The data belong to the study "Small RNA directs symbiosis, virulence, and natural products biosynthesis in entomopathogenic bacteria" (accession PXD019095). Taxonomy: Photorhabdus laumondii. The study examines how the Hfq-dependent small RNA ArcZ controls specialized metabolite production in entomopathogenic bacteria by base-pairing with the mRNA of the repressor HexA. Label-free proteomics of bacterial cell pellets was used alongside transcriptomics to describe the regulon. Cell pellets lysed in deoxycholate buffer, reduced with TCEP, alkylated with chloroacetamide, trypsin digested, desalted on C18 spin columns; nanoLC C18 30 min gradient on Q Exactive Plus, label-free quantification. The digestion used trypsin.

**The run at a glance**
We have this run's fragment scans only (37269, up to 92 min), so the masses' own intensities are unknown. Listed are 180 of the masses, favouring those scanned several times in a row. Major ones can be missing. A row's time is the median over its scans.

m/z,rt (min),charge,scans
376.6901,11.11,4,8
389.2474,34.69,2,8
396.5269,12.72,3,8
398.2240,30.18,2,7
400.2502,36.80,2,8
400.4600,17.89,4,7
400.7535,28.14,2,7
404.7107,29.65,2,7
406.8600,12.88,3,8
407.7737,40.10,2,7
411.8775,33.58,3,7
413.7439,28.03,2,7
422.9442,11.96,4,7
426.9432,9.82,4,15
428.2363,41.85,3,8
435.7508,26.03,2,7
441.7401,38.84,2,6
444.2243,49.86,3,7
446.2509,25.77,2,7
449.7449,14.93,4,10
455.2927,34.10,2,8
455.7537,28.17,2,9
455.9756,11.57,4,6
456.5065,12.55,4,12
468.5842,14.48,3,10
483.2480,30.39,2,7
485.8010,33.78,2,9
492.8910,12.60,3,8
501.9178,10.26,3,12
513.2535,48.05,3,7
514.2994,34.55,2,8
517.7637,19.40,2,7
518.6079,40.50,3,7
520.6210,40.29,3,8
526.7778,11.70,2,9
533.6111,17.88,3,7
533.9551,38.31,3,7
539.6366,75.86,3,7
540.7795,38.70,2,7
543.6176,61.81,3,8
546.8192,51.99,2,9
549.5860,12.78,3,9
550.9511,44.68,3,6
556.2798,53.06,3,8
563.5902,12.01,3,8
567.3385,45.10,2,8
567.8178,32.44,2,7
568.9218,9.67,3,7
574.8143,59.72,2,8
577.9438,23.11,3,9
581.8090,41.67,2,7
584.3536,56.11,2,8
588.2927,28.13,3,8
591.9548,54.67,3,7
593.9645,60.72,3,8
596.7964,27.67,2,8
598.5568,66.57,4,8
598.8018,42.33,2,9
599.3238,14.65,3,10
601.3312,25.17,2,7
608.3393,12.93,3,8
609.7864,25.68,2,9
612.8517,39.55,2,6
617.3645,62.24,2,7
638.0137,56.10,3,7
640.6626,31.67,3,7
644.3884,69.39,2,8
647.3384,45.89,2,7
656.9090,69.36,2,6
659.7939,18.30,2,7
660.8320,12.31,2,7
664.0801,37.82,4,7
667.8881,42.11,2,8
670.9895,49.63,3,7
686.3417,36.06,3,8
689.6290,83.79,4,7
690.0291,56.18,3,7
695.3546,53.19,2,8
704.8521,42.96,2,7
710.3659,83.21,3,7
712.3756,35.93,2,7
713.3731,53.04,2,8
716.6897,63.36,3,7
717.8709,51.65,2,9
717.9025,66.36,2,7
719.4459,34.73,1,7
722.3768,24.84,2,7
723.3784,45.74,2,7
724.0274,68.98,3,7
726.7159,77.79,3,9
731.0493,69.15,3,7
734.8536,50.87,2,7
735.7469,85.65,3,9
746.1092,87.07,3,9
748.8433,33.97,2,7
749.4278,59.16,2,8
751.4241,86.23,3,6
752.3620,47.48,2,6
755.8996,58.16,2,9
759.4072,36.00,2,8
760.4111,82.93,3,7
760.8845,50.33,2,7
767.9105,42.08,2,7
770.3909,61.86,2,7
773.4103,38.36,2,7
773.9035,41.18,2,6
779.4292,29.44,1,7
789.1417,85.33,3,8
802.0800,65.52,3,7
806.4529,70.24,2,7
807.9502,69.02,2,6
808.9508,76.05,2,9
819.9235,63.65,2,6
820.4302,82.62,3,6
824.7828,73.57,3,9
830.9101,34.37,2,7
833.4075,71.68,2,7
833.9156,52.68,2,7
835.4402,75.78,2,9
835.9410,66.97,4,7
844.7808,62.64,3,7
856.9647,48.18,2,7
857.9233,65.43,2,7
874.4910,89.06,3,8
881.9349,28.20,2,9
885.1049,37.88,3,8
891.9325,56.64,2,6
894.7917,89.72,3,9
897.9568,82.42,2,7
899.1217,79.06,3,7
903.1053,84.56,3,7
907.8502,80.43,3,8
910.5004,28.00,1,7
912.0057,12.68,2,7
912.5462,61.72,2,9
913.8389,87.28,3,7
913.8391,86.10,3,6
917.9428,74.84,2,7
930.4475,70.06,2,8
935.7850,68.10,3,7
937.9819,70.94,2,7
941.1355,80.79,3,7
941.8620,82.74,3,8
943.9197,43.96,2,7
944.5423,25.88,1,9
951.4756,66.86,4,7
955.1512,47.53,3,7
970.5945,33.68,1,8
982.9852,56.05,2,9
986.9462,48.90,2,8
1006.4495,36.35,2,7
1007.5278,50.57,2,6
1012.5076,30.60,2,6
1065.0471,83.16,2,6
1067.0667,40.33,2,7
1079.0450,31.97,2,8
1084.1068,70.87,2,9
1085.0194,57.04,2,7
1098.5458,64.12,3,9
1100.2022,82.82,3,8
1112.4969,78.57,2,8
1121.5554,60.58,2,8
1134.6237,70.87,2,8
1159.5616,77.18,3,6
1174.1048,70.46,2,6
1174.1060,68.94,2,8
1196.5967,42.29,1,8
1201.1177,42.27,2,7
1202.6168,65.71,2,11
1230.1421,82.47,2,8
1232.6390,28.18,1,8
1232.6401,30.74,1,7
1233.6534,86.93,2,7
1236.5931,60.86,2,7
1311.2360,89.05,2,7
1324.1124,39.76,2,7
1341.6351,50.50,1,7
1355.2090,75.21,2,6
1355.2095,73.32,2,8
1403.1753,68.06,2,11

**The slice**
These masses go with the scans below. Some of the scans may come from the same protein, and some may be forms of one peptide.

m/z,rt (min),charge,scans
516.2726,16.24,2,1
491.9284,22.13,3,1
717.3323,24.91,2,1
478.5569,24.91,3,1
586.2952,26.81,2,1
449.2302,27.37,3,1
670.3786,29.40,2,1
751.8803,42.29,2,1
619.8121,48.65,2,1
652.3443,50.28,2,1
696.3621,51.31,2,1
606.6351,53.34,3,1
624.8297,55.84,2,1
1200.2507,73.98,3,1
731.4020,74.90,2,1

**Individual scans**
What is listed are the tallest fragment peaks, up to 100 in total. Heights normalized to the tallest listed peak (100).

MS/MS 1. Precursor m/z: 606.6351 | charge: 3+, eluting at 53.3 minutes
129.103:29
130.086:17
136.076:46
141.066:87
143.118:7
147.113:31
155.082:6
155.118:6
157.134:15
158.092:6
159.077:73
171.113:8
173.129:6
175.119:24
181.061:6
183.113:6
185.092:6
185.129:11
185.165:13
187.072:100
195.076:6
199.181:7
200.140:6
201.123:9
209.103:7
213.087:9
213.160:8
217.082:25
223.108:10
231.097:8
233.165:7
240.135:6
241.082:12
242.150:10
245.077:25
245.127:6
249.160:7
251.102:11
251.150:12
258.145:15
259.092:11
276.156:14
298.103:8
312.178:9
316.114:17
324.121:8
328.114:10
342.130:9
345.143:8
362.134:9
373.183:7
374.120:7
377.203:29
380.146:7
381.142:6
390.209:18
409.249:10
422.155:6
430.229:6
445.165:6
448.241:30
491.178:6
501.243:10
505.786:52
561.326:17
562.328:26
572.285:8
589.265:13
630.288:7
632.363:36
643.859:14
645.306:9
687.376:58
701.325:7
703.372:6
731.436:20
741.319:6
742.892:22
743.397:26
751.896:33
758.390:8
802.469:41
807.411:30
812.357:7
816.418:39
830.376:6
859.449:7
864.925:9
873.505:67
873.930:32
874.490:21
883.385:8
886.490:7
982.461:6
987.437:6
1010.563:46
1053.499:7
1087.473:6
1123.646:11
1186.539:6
Fragment ions: 147.113 (y1 +K) | 276.156 (y2 +E) | 377.203 (y3 +T) | 448.241 (y4 +A) | 561.326 (y5 +L) | 632.363 (y6 +A) | 731.436 (y7 +V) | 802.469 (y8 +A) | 873.505 (y9 +A) | 1010.563 (y10 +H) | 505.786 (y10^2+) | 1123.646 (y11 +L) | 562.328 (y11^2+) | 643.859 (y12^2+ +Y) | 687.376 (y13^2+ +S) | 751.896 (y14^2+ +E) | 816.418 (y15^2+ +E) | 873.930 (y16^2+ +D) | 187.072 (b2 +AD) | 316.114 (b3 +E) | 1087.473 (b10) | 1186.539 (b11 +V) | 129.103 (y1-H2O) | 130.086 (y1-NH3) | 258.145 (y2-H2O) | 430.229 (y4-H2O) | 742.892 (y14-H2O^2+) | 807.411 (y15-H2O^2+) | 864.925 (y16-H2O^2+) | 298.103 (b3-H2O) | 159.077 (a2) | 143.118 (internal AV-CO) | 157.134 (internal AL-CO) | 171.113 (internal AV) | 185.129 (internal AL) | 209.103 (internal HA) | 213.087 (internal TE-H2O) | 217.082 (internal ES) | 223.108 (internal SY-CO) | 231.097 (internal TE) | 241.082 (internal EE-H2O) | 242.150 (internal AAV) | 245.077 (internal DE) | 251.102 (internal SY) | 251.150 (internal LH) | 259.092 (internal EE) | 362.134 (internal ESY-H2O) | 374.120 (internal DEE) | 380.146 (internal ESY) | 501.243 (internal SYLH) | 136.076 (imm. Y) | 743.397 (y14-H2O^2+ isotope)
Peptide call: ADEESYLHAAVALATEK (confidence 99%)
Source protein: DNA polymerase III subunit alpha (dnaE, A0A6L9JNQ4)

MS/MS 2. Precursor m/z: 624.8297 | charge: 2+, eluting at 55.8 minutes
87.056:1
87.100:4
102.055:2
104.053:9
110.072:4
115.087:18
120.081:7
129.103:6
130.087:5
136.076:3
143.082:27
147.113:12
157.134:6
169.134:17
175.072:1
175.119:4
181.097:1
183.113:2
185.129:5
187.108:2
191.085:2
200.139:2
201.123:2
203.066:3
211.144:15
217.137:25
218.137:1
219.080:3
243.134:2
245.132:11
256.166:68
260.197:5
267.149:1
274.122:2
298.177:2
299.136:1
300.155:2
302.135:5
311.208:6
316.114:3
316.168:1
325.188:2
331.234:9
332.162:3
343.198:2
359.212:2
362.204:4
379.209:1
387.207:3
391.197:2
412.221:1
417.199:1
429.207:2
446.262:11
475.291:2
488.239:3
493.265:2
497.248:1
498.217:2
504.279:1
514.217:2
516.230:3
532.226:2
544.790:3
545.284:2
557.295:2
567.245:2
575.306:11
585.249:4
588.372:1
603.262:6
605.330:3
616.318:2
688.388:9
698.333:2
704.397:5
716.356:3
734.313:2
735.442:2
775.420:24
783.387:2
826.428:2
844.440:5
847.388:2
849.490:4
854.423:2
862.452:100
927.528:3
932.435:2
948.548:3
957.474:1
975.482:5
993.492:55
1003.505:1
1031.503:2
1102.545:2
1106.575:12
Fragment ions: 147.113 (y1 +K) | 260.197 (y2 +L) | 331.234 (y3 +A) | 446.262 (y4 +D) | 575.306 (y5 +E) | 688.388 (y6 +L) | 775.420 (y7 +S) | 862.452 (y8 +S) | 993.492 (y9 +M) | 497.248 (y9^2+) | 1106.575 (y10 +L) | 143.082 (b2 +AA) | 256.166 (b3 +L) | 387.207 (b4 +M) | 1102.545 (b11) | 129.103 (y1-H2O) | 130.087 (y1-NH3) | 557.295 (y5-H2O) | 379.209 (y7-H2O^2+) | 844.440 (y8-H2O) | 975.482 (y9-H2O) | 544.790 (y10-H2O^2+) | 545.284 (y10-NH3^2+) | 115.087 (a2) | 359.212 (a4) | 616.318 (precursor-NH3^2+) | 157.134 (internal AL-CO) | 175.072 (internal SS) | 183.113 (internal SL-H2O) | 185.129 (internal AL) | 191.085 (internal MS-CO) | 201.123 (internal SL) | 217.137 (internal LM-CO) | 219.080 (internal MS) | 243.134 (internal LE) | 245.132 (internal LM) | 300.155 (internal DAL) | 316.114 (internal EDA) | 316.168 (internal ALM) | 332.162 (internal LMS) | 417.199 (internal SSLE) | 102.055 (imm. E) | 104.053 (imm. M) | 218.137 (internal LM-CO isotope)
Peptide call: AALMSSLEDALK (confidence 99%)
Source protein: DNA polymerase III subunit alpha (dnaE, A0A6L9JNQ4)

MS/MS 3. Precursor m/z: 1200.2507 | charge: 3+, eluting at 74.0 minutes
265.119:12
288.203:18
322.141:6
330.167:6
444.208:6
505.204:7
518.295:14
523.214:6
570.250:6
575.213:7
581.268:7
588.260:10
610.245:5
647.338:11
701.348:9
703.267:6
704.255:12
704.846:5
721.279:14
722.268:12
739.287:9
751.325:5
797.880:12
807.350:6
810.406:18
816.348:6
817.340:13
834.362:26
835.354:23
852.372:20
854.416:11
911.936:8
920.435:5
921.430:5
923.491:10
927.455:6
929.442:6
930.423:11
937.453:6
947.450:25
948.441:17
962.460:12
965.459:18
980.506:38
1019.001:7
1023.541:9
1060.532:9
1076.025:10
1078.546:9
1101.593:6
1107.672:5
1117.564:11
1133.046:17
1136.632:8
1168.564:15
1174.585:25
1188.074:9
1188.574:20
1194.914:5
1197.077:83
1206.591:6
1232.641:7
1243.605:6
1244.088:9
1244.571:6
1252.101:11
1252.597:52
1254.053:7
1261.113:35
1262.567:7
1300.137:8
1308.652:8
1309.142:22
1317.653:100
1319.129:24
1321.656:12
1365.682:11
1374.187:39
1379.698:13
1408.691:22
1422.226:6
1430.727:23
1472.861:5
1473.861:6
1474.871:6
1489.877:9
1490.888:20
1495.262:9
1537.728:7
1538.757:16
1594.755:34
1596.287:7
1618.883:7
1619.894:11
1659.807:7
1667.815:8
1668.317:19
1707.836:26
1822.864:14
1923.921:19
Fragment ions: 288.203 (y2 +LR) | 518.295 (y4 +TE) | 647.338 (y5 +E) | 810.406 (y6 +Y) | 923.491 (y7 +L) | 980.506 (y8 +G) | 1117.564 (y9 +H) | 1174.585 (y10 +G) | 1321.656 (y11 +F) | 1408.691 (y12 +S) | 704.846 (y12^2+) | 1537.728 (y13 +E) | 1594.755 (y14 +G) | 797.880 (y14^2+) | 1707.836 (y15 +L) | 854.416 (y15^2+) | 1822.864 (y16 +D) | 911.936 (y16^2+) | 1923.921 (y17 +T) | 962.460 (y17^2+) | 1019.001 (y18^2+ +L) | 1076.025 (y19^2+ +N) | 1133.046 (y20^2+ +N) | 1168.564 (y21^2+ +A) | 1197.077 (y22^2+ +G) | 1261.113 (y23^2+ +Q) | 1317.653 (y24^2+ +L) | 1374.187 (y25^2+ +I) | 1430.727 (y26^2+ +L) | 1495.262 (y27^2+ +E) | 1538.757 (y28^2+ +S) | 1667.815 (y31^2+ +GSN) | 265.119 (b2 +TY) | 322.141 (b3 +G) | 523.214 (b5 +SN) | 610.245 (b6 +S) | 739.287 (b7 +E) | 852.372 (b8 +L) | 965.459 (b9 +I) | 1078.546 (b10 +L) | 1206.591 (b11 +Q) | 1188.074 (y22-H2O^2+) | 1252.101 (y23-H2O^2+) | 1252.597 (y23-NH3^2+) | 1308.652 (y24-H2O^2+) | 1309.142 (y24-NH3^2+) | 1365.682 (y25-NH3^2+) | 1422.226 (y26-NH3^2+) | 505.204 (b5-H2O) | 721.279 (b7-H2O) | 722.268 (b7-NH3) | 834.362 (b8-H2O) | 835.354 (b8-NH3) | 947.450 (b9-H2O) | 948.441 (b9-NH3) | 1060.532 (b10-H2O) | 937.453 (a9) | 330.167 (internal SEL) | 444.208 (internal NSEL) | 1188.574 (y22-H2O^2+ isotope) | 1668.317 (y31^2+ isotope)
Peptide call: TYGSNSELILQGANNLTDLGESFGHGLYETELR (confidence 99%)
Source protein: Glycerol-3-phosphate dehydrogenase (GPY51_18665, A0A6L9JSN5)

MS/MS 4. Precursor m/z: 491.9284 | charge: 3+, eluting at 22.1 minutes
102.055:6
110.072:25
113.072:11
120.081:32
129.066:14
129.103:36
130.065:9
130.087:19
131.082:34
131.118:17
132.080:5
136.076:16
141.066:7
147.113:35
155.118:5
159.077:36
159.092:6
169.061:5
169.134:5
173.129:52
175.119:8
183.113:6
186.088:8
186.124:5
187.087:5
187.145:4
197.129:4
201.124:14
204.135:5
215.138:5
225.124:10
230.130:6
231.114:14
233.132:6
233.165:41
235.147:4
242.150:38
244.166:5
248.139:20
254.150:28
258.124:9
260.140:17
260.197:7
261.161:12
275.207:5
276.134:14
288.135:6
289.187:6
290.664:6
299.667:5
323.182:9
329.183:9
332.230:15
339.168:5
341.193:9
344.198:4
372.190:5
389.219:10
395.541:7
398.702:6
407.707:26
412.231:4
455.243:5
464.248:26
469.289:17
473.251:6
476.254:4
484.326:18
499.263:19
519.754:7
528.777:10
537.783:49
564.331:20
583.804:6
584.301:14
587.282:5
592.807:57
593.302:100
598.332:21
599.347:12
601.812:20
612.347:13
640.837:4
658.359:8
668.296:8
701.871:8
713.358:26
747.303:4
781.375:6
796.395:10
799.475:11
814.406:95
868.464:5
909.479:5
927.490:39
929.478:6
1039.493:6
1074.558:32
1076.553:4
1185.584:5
Fragment ions: 147.113 (y1 +K) | 275.207 (y2 +K) | 332.230 (y3 +G) | 469.289 (y4 +H) | 235.147 (y4^2+) | 598.332 (y5 +E) | 299.667 (y5^2+) | 713.358 (y6 +D) | 814.406 (y7 +T) | 407.707 (y7^2+) | 927.490 (y8 +I) | 464.248 (y8^2+) | 1074.558 (y9 +F) | 537.783 (y9^2+) | 601.812 (y10^2+ +Q) | 658.359 (y11^2+ +I) | 701.871 (y12^2+ +S) | 159.077 (b2 +AS) | 129.103 (y1-H2O) | 130.087 (y1-NH3) | 290.664 (y5-H2O^2+) | 796.395 (y7-H2O) | 398.702 (y7-H2O^2+) | 909.479 (y8-H2O) | 455.243 (y8-H2O^2+) | 528.777 (y9-H2O^2+) | 1185.584 (y10-NH3) | 592.807 (y10-H2O^2+) | 593.302 (y10-NH3^2+) | 141.066 (b2-H2O) | 254.150 (b3-H2O) | 131.082 (a2) | 244.166 (a3) | 173.129 (internal SI-CO) | 183.113 (internal SI-H2O) | 186.124 (internal GK) | 187.145 (internal IT-CO) | 197.129 (internal IT-H2O) | 201.124 (internal SI) | 215.138 (internal IT) | 233.165 (internal FI-CO) | 242.150 (internal IQ) | 248.139 (internal QF-CO) | 261.161 (internal FI) | 276.134 (internal QF) | 323.182 (internal HGK) | 329.183 (internal SIQ) | 389.219 (internal IQF) | 476.254 (internal SIQF) | 102.055 (imm. E) | 110.072 (imm. H) | 120.081 (imm. F)
Peptide call: ASIQFITDEHGKK (confidence 99%)
Source protein: Helix-turn-helix domain-containing protein (GPY51_04290, A0A6L9JGE5)

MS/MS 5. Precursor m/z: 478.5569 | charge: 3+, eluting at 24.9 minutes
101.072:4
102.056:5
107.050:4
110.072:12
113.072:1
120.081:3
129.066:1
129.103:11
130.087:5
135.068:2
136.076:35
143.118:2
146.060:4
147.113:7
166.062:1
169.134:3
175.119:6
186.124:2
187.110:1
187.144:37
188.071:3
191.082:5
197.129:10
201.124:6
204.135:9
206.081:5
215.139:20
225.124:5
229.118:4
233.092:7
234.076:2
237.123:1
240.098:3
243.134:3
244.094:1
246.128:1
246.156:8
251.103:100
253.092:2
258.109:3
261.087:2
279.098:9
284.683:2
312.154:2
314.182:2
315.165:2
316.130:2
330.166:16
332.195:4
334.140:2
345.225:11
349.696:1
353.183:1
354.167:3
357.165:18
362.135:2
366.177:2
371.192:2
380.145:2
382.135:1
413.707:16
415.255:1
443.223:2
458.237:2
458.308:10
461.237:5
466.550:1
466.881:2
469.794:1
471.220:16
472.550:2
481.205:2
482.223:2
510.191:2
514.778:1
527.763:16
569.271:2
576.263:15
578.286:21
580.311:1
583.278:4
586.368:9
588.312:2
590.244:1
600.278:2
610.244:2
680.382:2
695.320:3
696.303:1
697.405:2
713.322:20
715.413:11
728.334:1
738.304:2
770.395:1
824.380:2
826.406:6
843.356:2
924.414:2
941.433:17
Fragment ions: 147.113 (y1 +K) | 204.135 (y2 +G) | 332.195 (y3 +Q) | 461.237 (y4 +E) | 576.263 (y5 +D) | 713.322 (y6 +H) | 357.165 (y6^2+) | 826.406 (y7 +I) | 413.707 (y7^2+) | 941.433 (y8 +D) | 471.220 (y8^2+) | 527.763 (y9^2+ +L) | 578.286 (y10^2+ +T) | 279.098 (b2 +DY) | 380.145 (b3 +T) | 129.103 (y1-H2O) | 130.087 (y1-NH3) | 186.124 (y2-H2O) | 187.110 (y2-NH3) | 314.182 (y3-H2O) | 315.165 (y3-NH3) | 443.223 (y4-H2O) | 924.414 (y8-NH3) | 261.087 (b2-H2O) | 362.135 (b3-H2O) | 590.244 (b5-H2O) | 251.103 (a2) | 472.550 (precursor-H2O^3+) | 187.144 (internal TL-CO) | 197.129 (internal TL-H2O) | 201.124 (internal LD-CO) | 215.139 (internal TL) | 229.118 (internal LD) | 240.098 (internal EQ-H2O) | 253.092 (internal HD) | 258.109 (internal EQ) | 312.154 (internal TLD-H2O) | 330.166 (internal TLD) | 366.177 (internal DIH) | 382.135 (internal HDE) | 481.205 (internal DIHD) | 510.191 (internal HDEQ) | 101.072 (imm. Q) | 102.056 (imm. E) | 110.072 (imm. H) | 136.076 (imm. Y)
Peptide call: DYTLDIHDEQGK (confidence 99%)
Source protein: Glycerol-3-phosphate dehydrogenase (GPY51_18665, A0A6L9JSN5)

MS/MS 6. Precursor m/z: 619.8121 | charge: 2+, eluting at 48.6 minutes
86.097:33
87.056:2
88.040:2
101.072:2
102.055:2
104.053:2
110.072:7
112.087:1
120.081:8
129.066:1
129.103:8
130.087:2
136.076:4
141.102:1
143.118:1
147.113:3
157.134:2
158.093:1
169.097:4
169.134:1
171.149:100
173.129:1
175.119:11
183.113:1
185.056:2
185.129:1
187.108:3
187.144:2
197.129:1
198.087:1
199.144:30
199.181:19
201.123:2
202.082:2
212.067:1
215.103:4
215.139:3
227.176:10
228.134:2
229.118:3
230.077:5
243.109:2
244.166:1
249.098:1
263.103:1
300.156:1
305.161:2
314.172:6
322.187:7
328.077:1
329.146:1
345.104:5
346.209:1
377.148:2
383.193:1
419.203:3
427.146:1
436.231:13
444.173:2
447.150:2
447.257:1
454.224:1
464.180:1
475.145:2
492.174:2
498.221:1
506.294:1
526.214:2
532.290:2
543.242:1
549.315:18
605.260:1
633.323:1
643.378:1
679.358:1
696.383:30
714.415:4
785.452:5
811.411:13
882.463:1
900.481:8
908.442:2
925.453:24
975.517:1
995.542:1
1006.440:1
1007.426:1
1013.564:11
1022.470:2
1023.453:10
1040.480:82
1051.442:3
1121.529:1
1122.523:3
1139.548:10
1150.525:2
Fragment ions: no ion series assigned
Peptide call: unassigned

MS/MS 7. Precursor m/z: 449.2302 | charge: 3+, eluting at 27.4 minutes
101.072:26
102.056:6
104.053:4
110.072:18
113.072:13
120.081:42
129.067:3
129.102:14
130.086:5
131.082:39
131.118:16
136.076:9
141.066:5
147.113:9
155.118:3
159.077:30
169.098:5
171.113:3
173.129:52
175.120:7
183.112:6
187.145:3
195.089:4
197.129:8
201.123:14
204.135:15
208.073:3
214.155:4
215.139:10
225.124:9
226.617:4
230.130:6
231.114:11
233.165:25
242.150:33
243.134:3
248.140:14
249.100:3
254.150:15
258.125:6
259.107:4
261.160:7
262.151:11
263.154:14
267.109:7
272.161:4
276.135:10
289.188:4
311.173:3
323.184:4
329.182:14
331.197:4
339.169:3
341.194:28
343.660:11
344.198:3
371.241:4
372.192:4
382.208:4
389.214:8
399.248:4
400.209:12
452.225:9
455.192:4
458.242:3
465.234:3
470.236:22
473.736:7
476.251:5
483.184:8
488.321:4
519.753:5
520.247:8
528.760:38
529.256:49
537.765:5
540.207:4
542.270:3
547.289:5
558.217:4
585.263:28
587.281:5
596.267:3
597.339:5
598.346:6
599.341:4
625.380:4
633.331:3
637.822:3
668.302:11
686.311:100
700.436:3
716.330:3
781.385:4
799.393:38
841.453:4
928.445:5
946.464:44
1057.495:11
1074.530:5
Against scan 4, the neutral mass is about 128.09 Da lighter. Shared peaks include that scan's b2 and y1. Moved by the same mass: scan 4's y3 to 204.135 (y2 here), y4 to 341.194 (y3 here), y5 to 470.236 (y4 here), y6 to 585.263 (y5 here), y7 to 686.311 (y6 here).
Fragment ions: 147.113 (y1 +K) | 204.135 (y2 +G) | 341.194 (y3 +H) | 470.236 (y4 +E) | 585.263 (y5 +D) | 686.311 (y6 +T) | 343.660 (y6^2+) | 799.393 (y7 +I) | 946.464 (y8 +F) | 473.736 (y8^2+) | 1074.530 (y9 +Q) | 537.765 (y9^2+) | 637.822 (y11^2+ +SI) | 159.077 (b2 +AS) | 272.161 (b3 +I) | 547.289 (b5 +QF) | 129.102 (y1-H2O) | 130.086 (y1-NH3) | 323.184 (y3-H2O) | 452.225 (y4-H2O) | 226.617 (y4-H2O^2+) | 668.302 (y6-H2O) | 781.385 (y7-H2O) | 928.445 (y8-H2O) | 1057.495 (y9-NH3) | 528.760 (y9-H2O^2+) | 141.066 (b2-H2O) | 254.150 (b3-H2O) | 382.208 (b4-H2O) | 131.082 (a2) | 173.129 (internal SI-CO) | 183.112 (internal SI-H2O) | 187.145 (internal IT-CO) | 195.089 (internal HG) | 197.129 (internal IT-H2O) | 201.123 (internal SI) | 214.155 (internal IQ-CO) | 215.139 (internal IT) | 233.165 (internal FI-CO) | 242.150 (internal IQ) | 248.140 (internal QF-CO) | 249.100 (internal EH-H2O) | 261.160 (internal FI) | 267.109 (internal EH) | 276.135 (internal QF) | 311.173 (internal SIQ-H2O) | 329.182 (internal SIQ) | 389.214 (internal IQF) | 476.251 (internal SIQF) | 483.184 (internal TDEH) | 101.072 (imm. Q) | 102.056 (imm. E) | 110.072 (imm. H) | 120.081 (imm. F) | 529.256 (y9-H2O^2+ isotope)
Peptide call: ASIQFITDEHGK (confidence 99%)
Source protein: Helix-turn-helix domain-containing protein (GPY51_04290, A0A6L9JGE5)

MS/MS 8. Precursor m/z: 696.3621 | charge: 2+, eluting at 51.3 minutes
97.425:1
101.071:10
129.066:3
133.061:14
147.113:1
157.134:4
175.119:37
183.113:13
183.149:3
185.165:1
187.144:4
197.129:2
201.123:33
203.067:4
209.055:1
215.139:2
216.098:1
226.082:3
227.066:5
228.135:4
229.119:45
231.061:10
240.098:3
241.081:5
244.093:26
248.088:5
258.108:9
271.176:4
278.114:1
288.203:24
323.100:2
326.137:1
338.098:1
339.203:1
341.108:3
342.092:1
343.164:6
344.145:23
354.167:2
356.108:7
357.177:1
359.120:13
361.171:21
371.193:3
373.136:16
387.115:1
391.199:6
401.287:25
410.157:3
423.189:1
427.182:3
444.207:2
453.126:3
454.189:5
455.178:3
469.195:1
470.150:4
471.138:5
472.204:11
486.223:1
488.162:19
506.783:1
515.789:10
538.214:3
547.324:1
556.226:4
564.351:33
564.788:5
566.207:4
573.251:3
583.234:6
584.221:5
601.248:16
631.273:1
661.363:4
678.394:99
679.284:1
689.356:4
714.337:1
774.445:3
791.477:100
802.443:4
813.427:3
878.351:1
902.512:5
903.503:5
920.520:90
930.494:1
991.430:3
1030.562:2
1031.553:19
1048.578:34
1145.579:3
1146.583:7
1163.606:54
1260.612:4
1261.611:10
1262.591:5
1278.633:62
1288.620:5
Fragment ions: 175.119 (y1 +R) | 288.203 (y2 +L) | 401.287 (y3 +L) | 564.351 (y4 +Y) | 678.394 (y5 +N) | 791.477 (y6 +I) | 920.520 (y7 +E) | 1048.578 (y8 +Q) | 1163.606 (y9 +D) | 1278.633 (y10 +D) | 229.119 (b2 +ID) | 344.145 (b3 +D) | 472.204 (b4 +Q) | 601.248 (b5 +E) | 714.337 (b6 +I) | 991.430 (b8 +NY) | 271.176 (y2-NH3) | 547.324 (y4-NH3) | 661.363 (y5-NH3) | 774.445 (y6-NH3) | 902.512 (y7-H2O) | 1030.562 (y8-H2O) | 1031.553 (y8-NH3) | 515.789 (y8-H2O^2+) | 1146.583 (y9-NH3) | 1260.612 (y10-H2O) | 1261.611 (y10-NH3) | 326.137 (b3-H2O) | 454.189 (b4-H2O) | 455.178 (b4-NH3) | 583.234 (b5-H2O) | 584.221 (b5-NH3) | 201.123 (a2) | 444.207 (a4) | 573.251 (a5) | 203.067 (internal DD-CO) | 216.098 (internal DQ-CO) | 228.135 (internal IN) | 231.061 (internal DD) | 240.098 (internal QE-H2O) | 244.093 (internal DQ) | 258.108 (internal QE) | 278.114 (internal NY) | 357.177 (internal EIN) | 359.120 (internal DDQ) | 371.193 (internal QEI) | 373.136 (internal DQE) | 391.199 (internal INY) | 486.223 (internal DQEI) | 488.162 (internal DDQE) | 101.071 (imm. Q) | 903.503 (y7-H2O isotope)
Peptide call: IDDQEINYLLR (confidence 99%)
Source protein: Glycerol-3-phosphate dehydrogenase (GPY51_18665, A0A6L9JSN5)

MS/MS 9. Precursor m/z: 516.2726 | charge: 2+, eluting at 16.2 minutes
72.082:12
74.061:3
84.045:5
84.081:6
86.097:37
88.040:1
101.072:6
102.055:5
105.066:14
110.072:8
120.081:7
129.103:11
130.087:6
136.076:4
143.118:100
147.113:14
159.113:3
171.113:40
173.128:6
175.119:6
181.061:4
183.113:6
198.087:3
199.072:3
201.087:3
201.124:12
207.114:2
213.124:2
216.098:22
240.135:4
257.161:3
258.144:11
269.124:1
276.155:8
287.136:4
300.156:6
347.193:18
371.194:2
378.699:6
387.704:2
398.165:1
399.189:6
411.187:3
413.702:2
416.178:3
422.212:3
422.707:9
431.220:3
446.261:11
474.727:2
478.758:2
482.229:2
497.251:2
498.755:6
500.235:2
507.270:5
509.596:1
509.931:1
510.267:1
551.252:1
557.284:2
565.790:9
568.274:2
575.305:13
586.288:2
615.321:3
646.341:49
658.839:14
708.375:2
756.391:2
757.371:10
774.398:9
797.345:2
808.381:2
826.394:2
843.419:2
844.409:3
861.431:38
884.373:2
Fragment ions: 147.113 (y1 +K) | 276.155 (y2 +E) | 347.193 (y3 +A) | 446.261 (y4 +V) | 575.305 (y5 +E) | 646.341 (y6 +A) | 774.398 (y7 +Q) | 387.704 (y7^2+) | 861.431 (y8 +S) | 431.220 (y8^2+) | 171.113 (b2 +GL) | 258.144 (b3 +S) | 586.288 (b6 +QAE) | 756.391 (b8 +VA) | 129.103 (y1-H2O) | 130.087 (y1-NH3) | 757.371 (y7-NH3) | 378.699 (y7-H2O^2+) | 843.419 (y8-H2O) | 844.409 (y8-NH3) | 422.212 (y8-H2O^2+) | 422.707 (y8-NH3^2+) | 478.758 (y9-H2O^2+) | 240.135 (b3-H2O) | 568.274 (b6-H2O) | 143.118 (a2) | 507.270 (precursor-H2O^2+) | 173.128 (internal LS-CO) | 183.113 (internal LS-H2O) | 198.087 (internal SQ-H2O) | 201.087 (internal AE) | 201.124 (internal LS) | 216.098 (internal SQ) | 269.124 (internal SQA-H2O) | 287.136 (internal SQA) | 300.156 (internal AEV) | 371.194 (internal AEVA) | 416.178 (internal SQAE) | 72.082 (imm. V) | 84.045 (imm. E-H2O) | 84.081 (imm. K-NH3) | 86.097 (imm. L/I) | 101.072 (imm. Q) | 102.055 (imm. E)
Peptide call: GLSQAEVAEK (confidence 99%)
Source protein: Helix-turn-helix domain-containing protein (GPY51_04290, A0A6L9JGE5)

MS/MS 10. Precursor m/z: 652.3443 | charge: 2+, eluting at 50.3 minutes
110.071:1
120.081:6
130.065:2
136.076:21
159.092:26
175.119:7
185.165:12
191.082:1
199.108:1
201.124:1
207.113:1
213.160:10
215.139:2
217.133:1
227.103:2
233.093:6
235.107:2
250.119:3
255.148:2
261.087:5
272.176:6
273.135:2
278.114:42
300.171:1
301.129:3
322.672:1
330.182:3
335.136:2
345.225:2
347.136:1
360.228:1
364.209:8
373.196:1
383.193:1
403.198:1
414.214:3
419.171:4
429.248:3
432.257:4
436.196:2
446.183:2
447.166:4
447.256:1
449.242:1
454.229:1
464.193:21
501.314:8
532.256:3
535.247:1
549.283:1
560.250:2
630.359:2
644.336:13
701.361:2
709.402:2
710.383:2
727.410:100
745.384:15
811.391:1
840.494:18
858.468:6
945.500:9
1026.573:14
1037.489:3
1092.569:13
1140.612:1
Fragment ions: 175.119 (y1 +R) | 345.225 (y3 +AV) | 501.314 (y5 +GV) | 630.359 (y6 +E) | 727.410 (y7 +P) | 364.209 (y7^2+) | 840.494 (y8 +L) | 1026.573 (y9 +W) | 1140.612 (y10 +N) | 278.114 (b2 +YN) | 464.193 (b3 +W) | 709.402 (y7-H2O) | 710.383 (y7-NH3) | 261.087 (b2-NH3) | 446.183 (b3-H2O) | 447.166 (b3-NH3) | 560.250 (b4-NH3) | 250.119 (a2) | 436.196 (a3) | 199.108 (internal PE-CO) | 227.103 (internal PE) | 272.176 (internal WL-CO) | 273.135 (internal NW-CO) | 300.171 (internal WL) | 301.129 (internal NW) | 383.193 (internal PEGV) | 414.214 (internal NWL) | 454.229 (internal PEGVA) | 136.076 (imm. Y) | 159.092 (imm. W)
Peptide call: YNWLPEGVAVR (confidence 99%)
Source protein: Glycerol-3-phosphate dehydrogenase (GPY51_18665, A0A6L9JSN5)
Probable second peptide in the scan: LVFSITPDASVR (2+, m/z 652.86): 213.160 (b2) | 360.228 (b3) | 432.257 (y4) | 447.256 (b4) | 644.336 (y6) | 745.384 (y7) | 858.468 (y8) | 945.500 (y9) | 1092.569 (y10)

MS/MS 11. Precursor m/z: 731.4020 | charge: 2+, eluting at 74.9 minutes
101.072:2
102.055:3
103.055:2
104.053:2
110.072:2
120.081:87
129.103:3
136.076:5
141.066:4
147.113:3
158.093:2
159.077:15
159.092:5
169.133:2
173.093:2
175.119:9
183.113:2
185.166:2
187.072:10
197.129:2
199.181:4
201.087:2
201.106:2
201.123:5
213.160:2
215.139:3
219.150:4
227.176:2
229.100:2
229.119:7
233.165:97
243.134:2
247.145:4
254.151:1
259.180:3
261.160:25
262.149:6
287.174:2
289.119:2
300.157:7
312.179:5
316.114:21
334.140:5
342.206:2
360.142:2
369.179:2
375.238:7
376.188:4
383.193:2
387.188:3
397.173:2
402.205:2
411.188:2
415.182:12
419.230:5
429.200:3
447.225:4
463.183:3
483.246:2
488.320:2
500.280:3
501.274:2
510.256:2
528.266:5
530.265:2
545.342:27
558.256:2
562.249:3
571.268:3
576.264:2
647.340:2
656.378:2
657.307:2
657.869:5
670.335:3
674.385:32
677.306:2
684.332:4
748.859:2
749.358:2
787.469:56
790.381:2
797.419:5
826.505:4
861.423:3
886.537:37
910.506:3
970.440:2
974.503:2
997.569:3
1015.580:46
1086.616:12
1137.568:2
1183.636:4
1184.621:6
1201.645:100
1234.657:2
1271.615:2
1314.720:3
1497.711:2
Fragment ions: no ion series assigned
Peptide call: not identified
Part of the spectrum fits: DRPMAVNGQVEILPMMYLALSYDHR (4+, m/z 730.62): 175.119 (y1) | 312.179 (y2) | 571.268 (b5) | 670.335 (b6) | 677.306 (y5) | 790.381 (y6) | 861.423 (y7) | 974.503 (y8) | 1137.568 (y9)

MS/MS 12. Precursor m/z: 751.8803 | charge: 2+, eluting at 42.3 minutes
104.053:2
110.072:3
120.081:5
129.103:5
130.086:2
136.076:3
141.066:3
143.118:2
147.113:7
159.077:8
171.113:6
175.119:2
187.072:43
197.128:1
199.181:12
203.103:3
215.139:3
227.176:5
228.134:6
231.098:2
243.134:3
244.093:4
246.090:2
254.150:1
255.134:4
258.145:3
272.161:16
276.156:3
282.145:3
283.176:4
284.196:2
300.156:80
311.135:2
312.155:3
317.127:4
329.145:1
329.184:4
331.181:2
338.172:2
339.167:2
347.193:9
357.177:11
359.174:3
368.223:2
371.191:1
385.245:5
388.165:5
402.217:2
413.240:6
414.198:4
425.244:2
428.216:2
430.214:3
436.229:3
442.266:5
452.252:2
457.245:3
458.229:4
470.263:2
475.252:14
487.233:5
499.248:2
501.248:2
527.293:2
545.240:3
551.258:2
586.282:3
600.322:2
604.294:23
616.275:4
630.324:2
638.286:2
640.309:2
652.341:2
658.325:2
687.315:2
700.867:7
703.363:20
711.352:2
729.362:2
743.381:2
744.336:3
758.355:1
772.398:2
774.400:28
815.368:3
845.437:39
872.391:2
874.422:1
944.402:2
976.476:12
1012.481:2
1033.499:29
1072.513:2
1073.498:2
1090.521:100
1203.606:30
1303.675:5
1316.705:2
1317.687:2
Fragment ions: no ion series assigned
Peptide call: unassigned

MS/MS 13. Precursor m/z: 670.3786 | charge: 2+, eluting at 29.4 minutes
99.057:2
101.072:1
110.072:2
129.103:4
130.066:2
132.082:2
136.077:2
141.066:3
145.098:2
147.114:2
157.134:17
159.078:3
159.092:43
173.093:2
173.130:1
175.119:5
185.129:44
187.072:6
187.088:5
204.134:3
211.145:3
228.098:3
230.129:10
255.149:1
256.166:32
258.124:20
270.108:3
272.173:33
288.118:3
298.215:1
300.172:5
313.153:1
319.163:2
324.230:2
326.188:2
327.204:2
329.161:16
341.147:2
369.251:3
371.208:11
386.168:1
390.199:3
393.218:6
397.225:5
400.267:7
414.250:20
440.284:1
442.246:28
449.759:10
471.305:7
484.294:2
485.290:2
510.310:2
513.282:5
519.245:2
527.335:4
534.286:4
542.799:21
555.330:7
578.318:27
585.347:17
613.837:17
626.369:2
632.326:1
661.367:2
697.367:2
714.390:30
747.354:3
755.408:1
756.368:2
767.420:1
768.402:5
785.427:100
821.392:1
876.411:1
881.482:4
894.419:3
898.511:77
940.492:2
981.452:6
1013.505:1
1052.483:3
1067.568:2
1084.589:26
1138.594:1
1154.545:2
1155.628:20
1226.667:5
Fragment ions: 175.119 (y1 +R) | 272.173 (y2 +P) | 400.267 (y3 +K) | 471.305 (y4 +A) | 585.347 (y5 +N) | 714.390 (y6 +E) | 785.427 (y7 +A) | 393.218 (y7^2+) | 898.511 (y8 +L) | 449.759 (y8^2+) | 1084.589 (y9 +W) | 542.799 (y9^2+) | 1155.628 (y10 +A) | 578.318 (y10^2+) | 1226.667 (y11 +A) | 613.837 (y11^2+) | 185.129 (b2 +IA) | 256.166 (b3 +A) | 442.246 (b4 +W) | 555.330 (b5 +L) | 626.369 (b6 +A) | 755.408 (b7 +E) | 940.492 (b9 +NA) | 697.367 (y6-NH3) | 767.420 (y7-H2O) | 768.402 (y7-NH3) | 881.482 (y8-NH3) | 1067.568 (y9-NH3) | 534.286 (y9-NH3^2+) | 1138.594 (y10-NH3) | 157.134 (a2) | 414.250 (a4) | 527.335 (a5) | 661.367 (precursor-H2O^2+) | 230.129 (internal AW-CO) | 258.124 (internal AW) | 300.172 (internal WL) | 329.161 (internal AAW) | 371.208 (internal AWL) | 386.168 (internal AENA) | 159.092 (imm. W)
Peptide call: IAAWLAENAKPR (confidence 99%)
Source protein: Glycerol-3-phosphate dehydrogenase (GPY51_18665, A0A6L9JSN5)

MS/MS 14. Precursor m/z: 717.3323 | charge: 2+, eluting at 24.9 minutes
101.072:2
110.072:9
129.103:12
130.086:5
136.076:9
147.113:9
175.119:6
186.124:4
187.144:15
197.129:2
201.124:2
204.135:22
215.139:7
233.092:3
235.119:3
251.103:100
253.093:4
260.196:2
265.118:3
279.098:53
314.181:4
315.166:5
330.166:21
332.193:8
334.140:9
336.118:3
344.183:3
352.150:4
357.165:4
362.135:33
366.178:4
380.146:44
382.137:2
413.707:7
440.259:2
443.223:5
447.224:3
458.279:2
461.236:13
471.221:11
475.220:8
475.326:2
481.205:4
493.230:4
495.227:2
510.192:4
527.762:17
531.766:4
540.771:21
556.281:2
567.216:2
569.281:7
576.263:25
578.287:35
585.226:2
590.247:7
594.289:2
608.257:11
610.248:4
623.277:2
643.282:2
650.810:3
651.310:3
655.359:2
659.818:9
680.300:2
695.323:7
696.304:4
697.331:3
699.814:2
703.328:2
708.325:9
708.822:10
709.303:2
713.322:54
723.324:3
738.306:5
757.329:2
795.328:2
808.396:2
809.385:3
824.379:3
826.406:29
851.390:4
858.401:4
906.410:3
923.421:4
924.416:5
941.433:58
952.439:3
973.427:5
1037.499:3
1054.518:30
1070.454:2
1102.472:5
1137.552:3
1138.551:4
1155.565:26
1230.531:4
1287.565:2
Same neutral mass as scan 5, in a different charge state and at about the same time. The peaks in common include scan 5's y6, y6^2+, y7, y7^2+, y8, y8^2+, y9^2+ and y10^2+.
Fragment ions: 147.113 (y1 +K) | 204.135 (y2 +G) | 332.193 (y3 +Q) | 461.236 (y4 +E) | 576.263 (y5 +D) | 713.322 (y6 +H) | 357.165 (y6^2+) | 826.406 (y7 +I) | 413.707 (y7^2+) | 941.433 (y8 +D) | 471.221 (y8^2+) | 1054.518 (y9 +L) | 527.762 (y9^2+) | 1155.565 (y10 +T) | 578.287 (y10^2+) | 659.818 (y11^2+ +Y) | 279.098 (b2 +DY) | 380.146 (b3 +T) | 493.230 (b4 +L) | 608.257 (b5 +D) | 858.401 (b7 +IH) | 973.427 (b8 +D) | 1102.472 (b9 +E) | 1230.531 (b10 +Q) | 129.103 (y1-H2O) | 130.086 (y1-NH3) | 186.124 (y2-H2O) | 314.181 (y3-H2O) | 315.166 (y3-NH3) | 443.223 (y4-H2O) | 808.396 (y7-H2O) | 809.385 (y7-NH3) | 923.421 (y8-H2O) | 1037.499 (y9-NH3) | 1137.552 (y10-H2O) | 569.281 (y10-H2O^2+) | 650.810 (y11-H2O^2+) | 651.310 (y11-NH3^2+) | 362.135 (b3-H2O) | 475.220 (b4-H2O) | 590.247 (b5-H2O) | 703.328 (b6-H2O) | 251.103 (a2) | 352.150 (a3) | 708.325 (precursor-H2O^2+) | 708.822 (precursor-NH3^2+) | 187.144 (internal TL-CO) | 197.129 (internal TL-H2O) | 215.139 (internal TL) | 253.093 (internal HD) | 265.118 (internal YT) | 330.166 (internal TLD) | 366.178 (internal DIH) | 382.137 (internal HDE) | 481.205 (internal DIHD) | 495.227 (internal IHDE) | 510.192 (internal HDEQ) | 101.072 (imm. Q) | 110.072 (imm. H) | 136.076 (imm. Y) | 1138.551 (y10-H2O isotope)
Peptide call: DYTLDIHDEQGK (confidence 99%)
Source protein: Glycerol-3-phosphate dehydrogenase (GPY51_18665, A0A6L9JSN5)

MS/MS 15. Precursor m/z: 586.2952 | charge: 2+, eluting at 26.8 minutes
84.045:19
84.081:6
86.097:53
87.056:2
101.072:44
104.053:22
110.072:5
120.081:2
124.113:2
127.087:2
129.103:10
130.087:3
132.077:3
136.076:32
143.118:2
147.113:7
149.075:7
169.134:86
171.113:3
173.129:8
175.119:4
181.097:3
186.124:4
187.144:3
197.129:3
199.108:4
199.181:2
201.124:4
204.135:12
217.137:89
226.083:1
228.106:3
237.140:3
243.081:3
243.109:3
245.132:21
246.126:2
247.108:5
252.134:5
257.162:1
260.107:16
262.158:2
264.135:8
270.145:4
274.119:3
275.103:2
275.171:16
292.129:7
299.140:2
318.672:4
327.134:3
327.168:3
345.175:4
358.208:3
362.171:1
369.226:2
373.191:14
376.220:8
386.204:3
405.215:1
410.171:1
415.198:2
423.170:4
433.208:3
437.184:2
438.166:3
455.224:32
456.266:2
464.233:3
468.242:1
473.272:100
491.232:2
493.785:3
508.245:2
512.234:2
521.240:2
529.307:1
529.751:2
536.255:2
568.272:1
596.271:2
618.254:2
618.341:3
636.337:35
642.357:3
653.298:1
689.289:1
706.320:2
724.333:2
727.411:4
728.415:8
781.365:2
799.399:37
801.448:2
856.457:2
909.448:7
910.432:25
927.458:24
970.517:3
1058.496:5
Fragment ions: 147.113 (y1 +K) | 204.135 (y2 +G) | 275.171 (y3 +A) | 376.220 (y4 +T) | 473.272 (y5 +P) | 237.140 (y5^2+) | 636.337 (y6 +Y) | 318.672 (y6^2+) | 799.399 (y7 +Y) | 927.458 (y8 +Q) | 464.233 (y8^2+) | 1058.496 (y9 +M) | 529.751 (y9^2+) | 245.132 (b2 +LM) | 373.191 (b3 +Q) | 536.255 (b4 +Y) | 129.103 (y1-H2O) | 130.087 (y1-NH3) | 186.124 (y2-H2O) | 257.162 (y3-H2O) | 358.208 (y4-H2O) | 909.448 (y8-H2O) | 910.432 (y8-NH3) | 455.224 (y8-H2O^2+) | 521.240 (y9-NH3^2+) | 217.137 (a2) | 171.113 (internal PT-CO) | 181.097 (internal PT-H2O) | 199.108 (internal PT) | 252.134 (internal PTA-H2O) | 260.107 (internal MQ) | 264.135 (internal QY-CO) | 270.145 (internal PTA) | 292.129 (internal QY) | 299.140 (internal YY-CO) | 327.134 (internal YY) | 327.168 (internal PTAG) | 362.171 (internal YPT) | 423.170 (internal MQY) | 433.208 (internal YPTA) | 84.045 (imm. Q-NH3) | 84.081 (imm. K-NH3) | 86.097 (imm. L/I) | 101.072 (imm. Q) | 104.053 (imm. M) | 136.076 (imm. Y)
Peptide call: LMQYYPTAGK (confidence 99%)
Source protein: Glycerol-3-phosphate dehydrogenase (GPY51_18665, A0A6L9JSN5)

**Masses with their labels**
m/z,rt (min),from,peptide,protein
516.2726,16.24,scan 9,GLSQAEVAEK,Helix-turn-helix domain-containing protein (A0A6L9JGE5)
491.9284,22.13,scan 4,ASIQFITDEHGKK,Helix-turn-helix domain-containing protein (A0A6L9JGE5)
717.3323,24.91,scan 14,DYTLDIHDEQGK,Glycerol-3-phosphate dehydrogenase (A0A6L9JSN5)
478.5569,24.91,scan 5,DYTLDIHDEQGK,Glycerol-3-phosphate dehydrogenase (A0A6L9JSN5)
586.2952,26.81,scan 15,LMQYYPTAGK,Glycerol-3-phosphate dehydrogenase (A0A6L9JSN5)
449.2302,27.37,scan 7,ASIQFITDEHGK,Helix-turn-helix domain-containing protein (A0A6L9JGE5)
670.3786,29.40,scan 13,IAAWLAENAKPR,Glycerol-3-phosphate dehydrogenase (A0A6L9JSN5)
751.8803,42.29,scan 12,unknown,-
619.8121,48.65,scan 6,unknown,-
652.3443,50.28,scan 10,YNWLPEGVAVR,Glycerol-3-phosphate dehydrogenase (A0A6L9JSN5)
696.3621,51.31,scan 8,IDDQEINYLLR,Glycerol-3-phosphate dehydrogenase (A0A6L9JSN5)
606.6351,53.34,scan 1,ADEESYLHAAVALATEK,dnaE
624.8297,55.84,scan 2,AALMSSLEDALK,dnaE
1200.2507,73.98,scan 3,TYGSNSELILQGANNLTDLGESFGHGLYETELR,Glycerol-3-phosphate dehydrogenase (A0A6L9JSN5)
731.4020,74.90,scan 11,unknown,-

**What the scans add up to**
- Scans 1 and 2: 2 peptides of DNA polymerase III subunit alpha (dnaE, A0A6L9JNQ4). These scans cover residues 176-192 and 896-907 of its 1160 residues.
- Scans 3, 5, 8, 10, 13, 14 and 15: 6 peptides of Glycerol-3-phosphate dehydrogenase (GPY51_18665, A0A6L9JSN5). These scans cover residues 284-294, 333-344, 369-378, 407-417, 421-453 and 486-497 of its 500 residues.
- Scans 4, 7 and 9: 3 peptides of Helix-turn-helix domain-containing protein (GPY51_04290, A0A6L9JGE5). These scans cover residues 2-14 and 76-85 of its 124 residues.